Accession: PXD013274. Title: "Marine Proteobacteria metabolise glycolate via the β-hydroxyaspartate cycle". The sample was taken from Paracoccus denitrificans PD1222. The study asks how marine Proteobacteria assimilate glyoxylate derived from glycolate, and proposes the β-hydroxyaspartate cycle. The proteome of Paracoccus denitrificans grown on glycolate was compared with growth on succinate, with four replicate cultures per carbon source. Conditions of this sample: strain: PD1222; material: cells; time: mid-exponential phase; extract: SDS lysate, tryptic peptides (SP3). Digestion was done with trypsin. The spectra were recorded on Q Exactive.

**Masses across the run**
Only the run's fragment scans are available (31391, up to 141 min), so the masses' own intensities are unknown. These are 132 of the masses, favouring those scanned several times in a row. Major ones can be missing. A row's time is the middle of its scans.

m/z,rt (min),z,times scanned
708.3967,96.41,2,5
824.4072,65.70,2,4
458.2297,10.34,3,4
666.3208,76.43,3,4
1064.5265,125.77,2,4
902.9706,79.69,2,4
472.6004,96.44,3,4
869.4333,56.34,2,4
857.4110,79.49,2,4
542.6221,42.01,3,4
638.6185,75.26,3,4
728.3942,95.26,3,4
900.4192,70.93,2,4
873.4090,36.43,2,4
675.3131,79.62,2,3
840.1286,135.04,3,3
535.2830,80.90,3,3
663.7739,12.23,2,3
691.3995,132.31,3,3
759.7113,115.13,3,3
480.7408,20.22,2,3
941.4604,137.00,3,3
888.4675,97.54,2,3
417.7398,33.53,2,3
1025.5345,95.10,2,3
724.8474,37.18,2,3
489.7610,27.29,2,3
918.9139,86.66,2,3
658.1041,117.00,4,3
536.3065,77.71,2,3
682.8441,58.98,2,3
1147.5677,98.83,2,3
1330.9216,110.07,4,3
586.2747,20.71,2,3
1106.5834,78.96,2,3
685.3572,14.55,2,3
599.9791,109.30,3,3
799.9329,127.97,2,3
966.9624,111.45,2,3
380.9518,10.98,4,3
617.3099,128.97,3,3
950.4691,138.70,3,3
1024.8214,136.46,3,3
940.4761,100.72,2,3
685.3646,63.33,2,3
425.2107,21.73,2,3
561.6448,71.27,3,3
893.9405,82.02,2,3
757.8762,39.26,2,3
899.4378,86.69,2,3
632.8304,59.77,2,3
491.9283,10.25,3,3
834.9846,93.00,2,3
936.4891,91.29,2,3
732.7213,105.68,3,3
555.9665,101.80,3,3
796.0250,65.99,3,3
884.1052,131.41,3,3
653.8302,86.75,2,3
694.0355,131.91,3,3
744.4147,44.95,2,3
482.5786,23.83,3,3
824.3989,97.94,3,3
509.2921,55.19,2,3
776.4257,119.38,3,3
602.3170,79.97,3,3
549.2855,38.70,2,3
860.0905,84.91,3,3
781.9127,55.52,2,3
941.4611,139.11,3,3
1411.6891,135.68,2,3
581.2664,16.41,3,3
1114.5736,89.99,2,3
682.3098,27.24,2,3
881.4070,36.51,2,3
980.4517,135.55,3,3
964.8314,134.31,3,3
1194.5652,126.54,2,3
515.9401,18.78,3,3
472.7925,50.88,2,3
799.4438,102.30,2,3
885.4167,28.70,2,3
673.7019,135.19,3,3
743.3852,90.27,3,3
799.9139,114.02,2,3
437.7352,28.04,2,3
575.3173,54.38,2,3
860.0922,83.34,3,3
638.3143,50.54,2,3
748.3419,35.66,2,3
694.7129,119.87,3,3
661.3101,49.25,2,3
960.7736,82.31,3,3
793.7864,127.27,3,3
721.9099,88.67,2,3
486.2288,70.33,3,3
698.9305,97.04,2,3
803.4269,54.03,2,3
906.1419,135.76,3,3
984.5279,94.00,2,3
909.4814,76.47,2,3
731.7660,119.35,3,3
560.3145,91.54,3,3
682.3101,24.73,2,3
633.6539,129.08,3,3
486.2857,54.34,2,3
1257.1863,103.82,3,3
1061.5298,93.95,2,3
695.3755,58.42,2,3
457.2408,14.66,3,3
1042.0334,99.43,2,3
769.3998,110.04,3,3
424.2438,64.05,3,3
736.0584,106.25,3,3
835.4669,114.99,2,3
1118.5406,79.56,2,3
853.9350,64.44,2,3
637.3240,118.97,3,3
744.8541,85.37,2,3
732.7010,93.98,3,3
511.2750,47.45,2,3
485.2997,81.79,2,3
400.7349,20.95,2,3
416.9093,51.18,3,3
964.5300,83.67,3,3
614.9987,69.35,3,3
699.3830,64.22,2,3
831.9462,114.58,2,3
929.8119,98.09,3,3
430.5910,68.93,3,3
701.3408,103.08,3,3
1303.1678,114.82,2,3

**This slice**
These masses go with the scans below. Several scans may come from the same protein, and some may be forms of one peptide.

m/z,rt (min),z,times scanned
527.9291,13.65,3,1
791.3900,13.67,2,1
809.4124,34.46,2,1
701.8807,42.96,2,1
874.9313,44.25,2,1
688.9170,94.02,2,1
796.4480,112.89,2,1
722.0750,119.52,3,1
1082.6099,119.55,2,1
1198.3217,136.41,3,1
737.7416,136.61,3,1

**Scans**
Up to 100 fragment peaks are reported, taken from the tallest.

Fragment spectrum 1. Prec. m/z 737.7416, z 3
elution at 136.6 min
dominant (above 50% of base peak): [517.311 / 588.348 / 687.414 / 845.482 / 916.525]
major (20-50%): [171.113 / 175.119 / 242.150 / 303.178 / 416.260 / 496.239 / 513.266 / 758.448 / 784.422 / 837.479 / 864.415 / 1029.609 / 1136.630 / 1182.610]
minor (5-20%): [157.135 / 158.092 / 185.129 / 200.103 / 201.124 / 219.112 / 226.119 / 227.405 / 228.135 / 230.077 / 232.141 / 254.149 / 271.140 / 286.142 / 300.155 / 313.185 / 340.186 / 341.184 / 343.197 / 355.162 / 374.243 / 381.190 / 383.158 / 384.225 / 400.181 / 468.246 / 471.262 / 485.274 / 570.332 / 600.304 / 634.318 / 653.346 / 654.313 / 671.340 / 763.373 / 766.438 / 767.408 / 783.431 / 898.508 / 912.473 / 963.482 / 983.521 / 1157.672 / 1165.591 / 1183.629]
Labelled peaks:
- 175.119: y1+
- 232.141: y2+
- 303.178: y3+
- 416.260: y4+
- 517.311: y5+
- 588.348: y6+
- 687.414: y7+
- 758.448: y8+
- 845.482: y9+
- 916.525: y10+
- 1029.609: y11+
- 1157.672: y12+
- 171.113: b2+
- 286.142: b3+
- 400.181: b4+
- 513.266: b5+
- 600.304: b6+
- 671.340: b7+
- 784.422: b8+
- 912.473: b9+
- 983.521: b10+
- 1182.610: b12+
- 158.092: y1-NH3+
- 570.332: y6-H2O+
- 898.508: y10-H2O+
- 383.158: b4-NH3+
- 496.239: b5-NH3+
- 654.313: b7-NH3+
- 767.408: b8-NH3+
- 1165.591: b12-NH3+
- 485.274: a5+
- 157.135: int AL-CO
- 185.129: int AL
- 200.103: int QA
- 201.124: int IS
- 228.135: int NI
- 230.077: int DN
- 242.150: int LQ
- 271.140: int QAA
- 313.185: int ALQ
- 343.197: int LASA
- 384.225: int ALQA
Candidates:
1. GLDNISALQAAQLASAVATLAGR (prob. 0.99)
Protein: Translocation and assembly module TamB C-terminal domain-containing protein (Pden_2678, A1B5H1)
Apparently also in the isolation window: NAKPELIALADLVTEMEQVK/3 at m/z 738.07, with y3+ 374.243, b8+ 837.479, y7+ 864.415, y8+ 963.482, b11+ 1136.630

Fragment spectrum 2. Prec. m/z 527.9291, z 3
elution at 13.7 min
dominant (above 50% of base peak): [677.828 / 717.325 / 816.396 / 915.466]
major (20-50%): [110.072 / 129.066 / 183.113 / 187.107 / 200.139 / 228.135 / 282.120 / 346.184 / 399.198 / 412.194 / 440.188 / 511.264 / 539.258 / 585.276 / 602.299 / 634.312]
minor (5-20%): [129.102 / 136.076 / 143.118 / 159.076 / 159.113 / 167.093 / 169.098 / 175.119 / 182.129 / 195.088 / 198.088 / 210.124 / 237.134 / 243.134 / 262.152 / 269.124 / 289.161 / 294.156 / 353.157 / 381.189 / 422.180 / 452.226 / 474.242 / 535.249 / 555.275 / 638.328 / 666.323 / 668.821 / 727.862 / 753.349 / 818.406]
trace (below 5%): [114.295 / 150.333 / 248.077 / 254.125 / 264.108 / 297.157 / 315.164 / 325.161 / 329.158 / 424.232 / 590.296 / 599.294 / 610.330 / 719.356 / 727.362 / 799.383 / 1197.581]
Labelled peaks:
- 175.119: y1+
- 289.161: y3+
- 346.184: y4+
- 474.242: y5+
- 602.299: y6+
- 717.325: y7+
- 816.396: y8+
- 915.466: y9+
- 555.275: y11++
- 634.312: y13++
- 677.828: y14++
- 727.362: y15++
- 129.066: b2+
- 228.135: b3+
- 315.164: b4+
- 329.158: y4-NH3+
- 585.276: y6-NH3+
- 668.821: y14-H2O++
- 210.124: b3-H2O+
- 297.157: b4-H2O+
- 200.139: a3+
- 159.076: int SA
- 159.113: int VS-CO
- 167.093: int GH-CO
- 169.098: int VS-H2O
- 187.107: int VS
- 195.088: int GH
- 237.134: int HV
- 264.108: int SGH-H2O
- 282.120: int SGH
- 294.156: int GHV
- 353.157: int ASGH
- 381.189: int SGHV
- 110.072: imm H
- 727.862: y15++ M+1
Candidates:
1. GAVSASGHVVDQQGGGR (prob. 0.99)
Protein: Translocation and assembly module TamB C-terminal domain-containing protein (Pden_2678, A1B5H1)

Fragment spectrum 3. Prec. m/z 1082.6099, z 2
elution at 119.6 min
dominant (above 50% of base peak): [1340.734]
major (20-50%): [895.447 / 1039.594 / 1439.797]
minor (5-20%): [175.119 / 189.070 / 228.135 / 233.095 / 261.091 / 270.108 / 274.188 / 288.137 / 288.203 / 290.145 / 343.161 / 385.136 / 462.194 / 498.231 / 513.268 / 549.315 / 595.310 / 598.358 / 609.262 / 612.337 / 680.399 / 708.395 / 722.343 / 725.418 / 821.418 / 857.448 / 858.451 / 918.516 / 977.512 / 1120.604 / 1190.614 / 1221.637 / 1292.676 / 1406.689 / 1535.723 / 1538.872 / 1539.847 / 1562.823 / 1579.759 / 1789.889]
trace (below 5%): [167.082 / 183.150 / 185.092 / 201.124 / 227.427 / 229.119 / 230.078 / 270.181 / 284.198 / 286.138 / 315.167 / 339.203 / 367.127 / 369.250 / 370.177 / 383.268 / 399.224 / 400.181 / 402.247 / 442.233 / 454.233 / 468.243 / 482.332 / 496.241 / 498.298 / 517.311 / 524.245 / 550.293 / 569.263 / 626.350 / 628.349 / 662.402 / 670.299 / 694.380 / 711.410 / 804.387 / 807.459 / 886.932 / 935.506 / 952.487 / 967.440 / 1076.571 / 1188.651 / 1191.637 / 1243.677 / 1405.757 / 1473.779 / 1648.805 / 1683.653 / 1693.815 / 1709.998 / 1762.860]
Labelled peaks:
- 175.119: y1+
- 288.203: y2+
- 517.311: y5+
- 1039.594: y11+
- 1243.677: y13+
- 1340.734: y14+
- 1439.797: y15+
- 1538.872: y16+
- 228.135: b2+
- 343.161: b3+
- 513.268: b5+
- 626.350: b6+
- 725.418: b7+
- 496.241: b5-NH3+
- 708.395: b7-NH3+
- 807.459: b8-NH3+
- 315.167: a3+
- 598.358: a6+
- 270.181: int GLV
- 284.198: int LGL
- 286.138: int DLG
- 369.250: int GLVV
- 383.268: int LGLV
- 399.224: int DLGL
- 400.181: int NDLG
Candidates:
1. LNDLGLVVPGFPGPATVAGTIR (prob. 0.99)
Protein: Translocation and assembly module TamB C-terminal domain-containing protein (Pden_2678, A1B5H1)

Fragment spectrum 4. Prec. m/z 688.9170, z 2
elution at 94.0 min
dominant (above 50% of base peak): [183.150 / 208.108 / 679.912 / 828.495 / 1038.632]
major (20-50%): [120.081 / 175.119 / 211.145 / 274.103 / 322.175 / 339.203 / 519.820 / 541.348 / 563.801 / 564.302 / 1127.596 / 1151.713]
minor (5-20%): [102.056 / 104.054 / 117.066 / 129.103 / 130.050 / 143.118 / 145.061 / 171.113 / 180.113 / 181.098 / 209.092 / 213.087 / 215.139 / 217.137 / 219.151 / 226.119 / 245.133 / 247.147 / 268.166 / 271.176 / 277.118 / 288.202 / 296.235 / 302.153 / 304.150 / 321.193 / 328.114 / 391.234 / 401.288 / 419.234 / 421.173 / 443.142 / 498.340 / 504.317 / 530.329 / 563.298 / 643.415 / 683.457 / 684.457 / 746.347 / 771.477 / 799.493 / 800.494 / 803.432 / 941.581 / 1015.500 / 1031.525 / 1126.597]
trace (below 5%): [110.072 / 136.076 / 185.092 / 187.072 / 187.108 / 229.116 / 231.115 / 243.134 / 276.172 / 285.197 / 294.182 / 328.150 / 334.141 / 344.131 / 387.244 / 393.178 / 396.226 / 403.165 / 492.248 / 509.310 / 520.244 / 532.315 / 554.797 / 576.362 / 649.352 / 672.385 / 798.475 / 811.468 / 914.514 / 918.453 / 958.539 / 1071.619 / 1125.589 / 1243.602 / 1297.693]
Labelled peaks:
- 175.119: y1+
- 288.202: y2+
- 401.288: y3+
- 530.329: y4+
- 643.415: y5+
- 771.477: y6+
- 828.495: y7+
- 941.581: y8+
- 1038.632: y9+
- 519.820: y9++
- 1151.713: y10+
- 576.362: y10++
- 226.119: b2+
- 339.203: b3+
- 271.176: y2-NH3+
- 811.468: y7-NH3+
- 208.108: b2-H2O+
- 209.092: b2-NH3+
- 321.193: b3-H2O+
- 322.175: b3-NH3+
- 419.234: b4-NH3+
- 532.315: b5-NH3+
- 958.539: b9-H2O+
- 1071.619: b10-H2O+
- 679.912: precursor-H2O++
- 143.118: int IG-CO
- 171.113: int IG
- 183.150: int PI-CO
- 211.145: int PI
- 215.139: int LE-CO
- 243.134: int LE
- 268.166: int PIG
- 396.226: int PIGQ
- 509.310: int PIGQL
- 102.056: imm E
Candidates:
1. QPIPIGQLELIR (prob. 0.99)
Protein: Translocation and assembly module TamB C-terminal domain-containing protein (Pden_2678, A1B5H1)

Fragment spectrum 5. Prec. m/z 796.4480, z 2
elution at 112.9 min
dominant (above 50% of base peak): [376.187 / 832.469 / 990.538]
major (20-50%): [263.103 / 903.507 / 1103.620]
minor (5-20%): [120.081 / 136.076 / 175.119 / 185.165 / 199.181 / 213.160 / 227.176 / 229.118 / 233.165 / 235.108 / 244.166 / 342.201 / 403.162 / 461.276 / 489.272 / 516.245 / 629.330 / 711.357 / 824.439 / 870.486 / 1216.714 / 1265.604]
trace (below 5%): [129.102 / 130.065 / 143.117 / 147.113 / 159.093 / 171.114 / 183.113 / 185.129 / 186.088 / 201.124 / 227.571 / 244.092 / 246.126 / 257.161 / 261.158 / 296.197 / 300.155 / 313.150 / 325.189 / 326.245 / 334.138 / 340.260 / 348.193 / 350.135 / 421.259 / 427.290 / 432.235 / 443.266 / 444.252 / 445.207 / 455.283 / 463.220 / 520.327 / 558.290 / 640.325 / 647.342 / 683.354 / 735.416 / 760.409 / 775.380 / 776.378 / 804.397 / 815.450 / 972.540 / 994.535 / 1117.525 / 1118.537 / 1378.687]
Labelled peaks:
- 175.119: y1+
- 421.259: y3+
- 520.327: y4+
- 735.416: y6+
- 832.469: y7+
- 903.507: y8+
- 990.538: y9+
- 1103.620: y10+
- 1216.714: y11+
- 263.103: b2+
- 376.187: b3+
- 489.272: b4+
- 257.161: y2-NH3+
- 815.450: y7-NH3+
- 235.108: a2+
- 348.193: a3+
- 461.276: a4+
- 183.113: int IS-H2O
- 199.181: int LL-CO
- 201.124: int IS
- 227.176: int LL
- 229.118: int DL
- 313.150: int PSQ
- 340.260: int LLI
- 342.201: int DLL
- 427.290: int LLIS
- 455.283: int DLLI
- 120.081: imm F
Candidates:
1. FDLLISAPSQVFVR (prob. 0.99)
Protein: Translocation and assembly module TamB C-terminal domain-containing protein (Pden_2678, A1B5H1)

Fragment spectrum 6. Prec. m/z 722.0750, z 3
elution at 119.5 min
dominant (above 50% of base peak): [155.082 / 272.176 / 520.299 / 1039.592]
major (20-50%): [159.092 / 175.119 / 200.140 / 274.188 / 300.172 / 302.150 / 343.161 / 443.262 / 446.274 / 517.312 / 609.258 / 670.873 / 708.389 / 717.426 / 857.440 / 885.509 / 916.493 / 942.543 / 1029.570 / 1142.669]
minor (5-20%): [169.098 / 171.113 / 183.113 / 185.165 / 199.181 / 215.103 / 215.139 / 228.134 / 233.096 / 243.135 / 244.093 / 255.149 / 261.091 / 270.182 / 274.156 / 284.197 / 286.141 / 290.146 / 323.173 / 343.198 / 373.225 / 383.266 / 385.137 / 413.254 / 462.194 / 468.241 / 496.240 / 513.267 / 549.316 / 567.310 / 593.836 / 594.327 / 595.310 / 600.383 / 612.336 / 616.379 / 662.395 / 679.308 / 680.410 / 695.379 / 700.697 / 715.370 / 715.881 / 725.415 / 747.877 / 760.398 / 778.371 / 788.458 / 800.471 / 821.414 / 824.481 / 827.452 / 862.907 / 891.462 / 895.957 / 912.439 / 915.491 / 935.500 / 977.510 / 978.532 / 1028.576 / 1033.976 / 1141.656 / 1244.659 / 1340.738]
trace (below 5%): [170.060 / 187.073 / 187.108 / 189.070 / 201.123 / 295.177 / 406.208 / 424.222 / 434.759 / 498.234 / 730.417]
Same neutral mass as scan 3, in a different charge state and at about the same time. Shared peaks include that scan's b2+, b3+, b5+, b7+, y1+, y5+, y11+ and y14+.
Labelled peaks:
- 175.119: y1+
- 446.274: y4+
- 517.312: y5+
- 616.379: y6+
- 717.426: y7+
- 788.458: y8+
- 885.509: y9+
- 443.262: y9++
- 942.543: y10+
- 1039.592: y11+
- 520.299: y11++
- 593.836: y12++
- 1340.738: y14+
- 670.873: y14++
- 228.134: b2+
- 343.161: b3+
- 513.267: b5+
- 725.415: b7+
- 824.481: b8+
- 496.240: b5-NH3+
- 708.389: b7-NH3+
- 200.140: a2+
- 270.182: int GLV
- 284.197: int LGL
- 286.141: int DLG
- 302.150: int PGF
- 323.173: int PGPA
- 343.198: int ATVA
- 383.266: int LGLV
- 424.222: int PGPAT
Candidates:
1. LNDLGLVVPGFPGPATVAGTIR (prob. 0.85)
2. LNDLGVLVPGFPGPATVAGTIR (prob. 0.15)
Two adjacent residues could be the other way round.
Protein: Translocation and assembly module TamB C-terminal domain-containing protein (Pden_2678, A1B5H1)
Apparently also in the isolation window: WILIDAEGVVLGR/2 at m/z 720.91, with b2+ 300.172, b3+ 413.254, y6+ 600.383, y9+ 915.491, y10+ 1028.576, y11+ 1141.656

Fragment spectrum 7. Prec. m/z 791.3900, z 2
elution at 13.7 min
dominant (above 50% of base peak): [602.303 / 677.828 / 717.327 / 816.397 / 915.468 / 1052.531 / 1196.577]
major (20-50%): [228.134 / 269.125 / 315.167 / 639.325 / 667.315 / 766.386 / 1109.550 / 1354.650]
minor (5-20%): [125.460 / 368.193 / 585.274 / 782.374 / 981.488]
Same neutral mass as scan 2, at another charge and at about the same time. Shared peaks include scan 2's b3+, b4+, y6+, y7+, y8+, y9+ and y14++.
Labelled peaks:
- 602.303: y6+
- 717.327: y7+
- 816.397: y8+
- 915.468: y9+
- 1052.531: y10+
- 1109.550: y11+
- 1196.577: y12+
- 1354.650: y14+
- 677.828: y14++
- 228.134: b3+
- 315.167: b4+
- 667.315: b8+
- 766.386: b9+
- 585.274: y6-NH3+
- 368.193: b5-H2O+
- 639.325: a8+
Candidates:
1. GAVSASGHVVDQQGGGR (prob. 0.99)
Protein: Translocation and assembly module TamB C-terminal domain-containing protein (Pden_2678, A1B5H1)

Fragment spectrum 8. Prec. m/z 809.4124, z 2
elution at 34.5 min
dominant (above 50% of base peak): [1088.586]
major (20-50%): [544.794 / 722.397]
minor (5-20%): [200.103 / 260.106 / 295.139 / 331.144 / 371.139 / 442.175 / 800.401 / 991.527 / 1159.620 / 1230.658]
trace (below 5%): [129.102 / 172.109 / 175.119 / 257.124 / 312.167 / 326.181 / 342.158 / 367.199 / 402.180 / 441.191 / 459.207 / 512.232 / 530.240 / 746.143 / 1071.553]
Labelled peaks:
- 175.119: y1+
- 722.397: y7+
- 991.527: y10+
- 1088.586: y11+
- 544.794: y11++
- 1159.620: y12+
- 1230.658: y13+
- 200.103: b2+
- 257.124: b3+
- 459.207: b5+
- 530.240: b6+
- 326.181: y3-NH3+
- 1071.553: y11-NH3+
- 371.139: b4-NH3+
- 441.191: b5-H2O+
- 442.175: b5-NH3+
- 512.232: b6-H2O+
- 172.109: a2+
- 800.401: precursor-H2O++
- 260.106: int AGM
- 331.144: int AGMA
- 367.199: int PPAT
Candidates:
1. QAGMAAPPATPPANPAR (prob. 0.99)
Protein: Translocation and assembly module TamB C-terminal domain-containing protein (Pden_2678, A1B5H1)

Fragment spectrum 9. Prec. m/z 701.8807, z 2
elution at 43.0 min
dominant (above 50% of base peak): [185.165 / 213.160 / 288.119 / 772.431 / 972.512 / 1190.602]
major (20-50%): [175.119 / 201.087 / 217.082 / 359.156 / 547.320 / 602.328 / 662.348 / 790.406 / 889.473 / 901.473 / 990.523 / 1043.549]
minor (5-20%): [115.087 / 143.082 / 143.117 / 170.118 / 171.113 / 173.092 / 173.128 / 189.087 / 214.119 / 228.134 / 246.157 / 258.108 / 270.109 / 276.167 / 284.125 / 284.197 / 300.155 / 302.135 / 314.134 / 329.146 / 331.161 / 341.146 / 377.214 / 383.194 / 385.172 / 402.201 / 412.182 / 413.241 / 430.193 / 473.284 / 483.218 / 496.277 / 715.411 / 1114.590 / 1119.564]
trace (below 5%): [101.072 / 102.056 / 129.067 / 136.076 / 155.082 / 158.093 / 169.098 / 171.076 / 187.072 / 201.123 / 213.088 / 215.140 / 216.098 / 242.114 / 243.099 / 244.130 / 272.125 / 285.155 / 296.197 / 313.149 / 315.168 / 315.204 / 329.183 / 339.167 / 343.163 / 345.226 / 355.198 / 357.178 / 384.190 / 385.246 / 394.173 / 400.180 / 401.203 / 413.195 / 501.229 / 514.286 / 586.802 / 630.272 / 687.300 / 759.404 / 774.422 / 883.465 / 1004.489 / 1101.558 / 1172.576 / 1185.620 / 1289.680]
Labelled peaks:
- 175.119: y1+
- 276.167: y2+
- 377.214: y3+
- 547.320: y5+
- 662.348: y6+
- 790.406: y7+
- 889.473: y8+
- 990.523: y9+
- 1119.564: y10+
- 1190.602: y11+
- 1289.680: y12+
- 213.160: b2+
- 284.197: b3+
- 413.241: b4+
- 514.286: b5+
- 158.093: y1-NH3+
- 972.512: y9-H2O+
- 1101.558: y10-H2O+
- 586.802: y11-H2O++
- 496.277: b5-H2O+
- 185.165: a2+
- 385.246: a4+
- 143.117: int VA-CO
- 171.113: int VA
- 173.092: int AE-CO
- 173.128: int TV-CO
- 201.087: int AE
- 201.123: int TV
- 215.140: int IT
- 228.134: int VQ
- 284.125: int AET-H2O
- 300.155: int VAE
- 302.135: int AET
- 329.183: int TVQ
- 343.163: int VQD
- 400.180: int VQDG
- 401.203: int VAET
- 101.072: imm Q
- 102.056: imm E
Candidates:
1. LVAETVQDGITTR (prob. 0.99)
Protein: Translocation and assembly module TamB C-terminal domain-containing protein (Pden_2678, A1B5H1)
Apparently also in the isolation window: TDAAAAEGIEGAVAR/2 at m/z 701.35, with b2+ 217.082, y2+ 246.157, b3+ 288.119, y3+ 345.226, b4+ 359.156, b5+ 430.193, y5+ 473.284, b6+ 501.229, y6+ 602.328, b7+ 630.272, b8+ 687.300, y7+ 715.411, y8+ 772.431, y9+ 901.473, y11+ 1043.549, y12+ 1114.590, y13+ 1185.620

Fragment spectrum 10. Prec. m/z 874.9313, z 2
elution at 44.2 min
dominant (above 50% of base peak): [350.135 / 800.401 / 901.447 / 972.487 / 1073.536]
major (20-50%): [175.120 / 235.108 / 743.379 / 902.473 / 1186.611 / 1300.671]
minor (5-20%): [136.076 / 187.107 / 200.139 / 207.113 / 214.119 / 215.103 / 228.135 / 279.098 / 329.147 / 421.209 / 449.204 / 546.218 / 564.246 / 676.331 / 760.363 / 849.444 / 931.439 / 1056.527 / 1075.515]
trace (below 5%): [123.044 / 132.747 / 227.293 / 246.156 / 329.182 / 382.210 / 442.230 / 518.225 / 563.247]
Labelled peaks:
- 175.120: y1+
- 246.156: y2+
- 743.379: y7+
- 800.401: y8+
- 901.447: y9+
- 972.487: y10+
- 1073.536: y11+
- 1186.611: y12+
- 1300.671: y13+
- 235.108: b2+
- 350.135: b3+
- 449.204: b4+
- 563.247: b5+
- 676.331: b6+
- 546.218: b5-NH3+
- 207.113: a2+
- 421.209: a4+
- 187.107: int DV-CO
- 200.139: int NL-CO
- 214.119: int VN
- 215.103: int DV
- 228.135: int NL
- 279.098: int YD
- 329.147: int DVN
- 329.182: int NLT
- 442.230: int DVNL
- 136.076: imm Y
Candidates:
1. AYDVNLTATGPGNTQAR (prob. 0.99)
Protein: Translocation and assembly module TamB C-terminal domain-containing protein (Pden_2678, A1B5H1)

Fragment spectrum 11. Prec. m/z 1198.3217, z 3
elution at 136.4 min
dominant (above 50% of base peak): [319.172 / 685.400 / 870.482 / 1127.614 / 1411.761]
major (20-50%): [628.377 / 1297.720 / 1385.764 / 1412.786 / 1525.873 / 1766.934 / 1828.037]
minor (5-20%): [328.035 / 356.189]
Labelled peaks:
- 319.172: y3+
- 628.377: y6+
- 685.400: y7+
- 870.482: y9+
- 1127.614: y12+
- 1297.720: y14+
- 1411.761: y15+
- 1766.934: y19+
Candidates:
1. LSDVVLRDPNLYQTLVNGAINVAGTVGQGPLVSGR (prob. 0.90)
Protein: Translocation and assembly module TamB C-terminal domain-containing protein (Pden_2678, A1B5H1)

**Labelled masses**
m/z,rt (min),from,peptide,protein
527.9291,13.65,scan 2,GAVSASGHVVDQQGGGR,Translocation and assembly module TamB C-terminal domain-containing protein (A1B5H1)
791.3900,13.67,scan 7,GAVSASGHVVDQQGGGR,Translocation and assembly module TamB C-terminal domain-containing protein (A1B5H1)
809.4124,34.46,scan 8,QAGMAAPPATPPANPAR,Translocation and assembly module TamB C-terminal domain-containing protein (A1B5H1)
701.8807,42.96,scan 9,LVAETVQDGITTR,Translocation and assembly module TamB C-terminal domain-containing protein (A1B5H1)
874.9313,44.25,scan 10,AYDVNLTATGPGNTQAR,Translocation and assembly module TamB C-terminal domain-containing protein (A1B5H1)
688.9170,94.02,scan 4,QPIPIGQLELIR,Translocation and assembly module TamB C-terminal domain-containing protein (A1B5H1)
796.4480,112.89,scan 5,FDLLISAPSQVFVR,Translocation and assembly module TamB C-terminal domain-containing protein (A1B5H1)
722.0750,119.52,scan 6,LNDLGLVVPGFPGPATVAGTIR,Translocation and assembly module TamB C-terminal domain-containing protein (A1B5H1)
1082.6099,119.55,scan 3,LNDLGLVVPGFPGPATVAGTIR,Translocation and assembly module TamB C-terminal domain-containing protein (A1B5H1)
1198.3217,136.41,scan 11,LSDVVLRDPNLYQTLVNGAINVAGTVGQGPLVSGR,Translocation and assembly module TamB C-terminal domain-containing protein (A1B5H1)
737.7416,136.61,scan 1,GLDNISALQAAQLASAVATLAGR,Translocation and assembly module TamB C-terminal domain-containing protein (A1B5H1)

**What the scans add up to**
- Scans 1, 2, 3, 4, 5, 6, 7, 8, 9, 10 and 11: 9 peptides of Translocation and assembly module TamB C-terminal domain-containing protein (Pden_2678, A1B5H1). These scans cover residues 922-938, 1008-1029, 1034-1050, 1171-1205, 1257-1287, 1307-1318, 1347-1359 and 1393-1415 of its 1501 residues.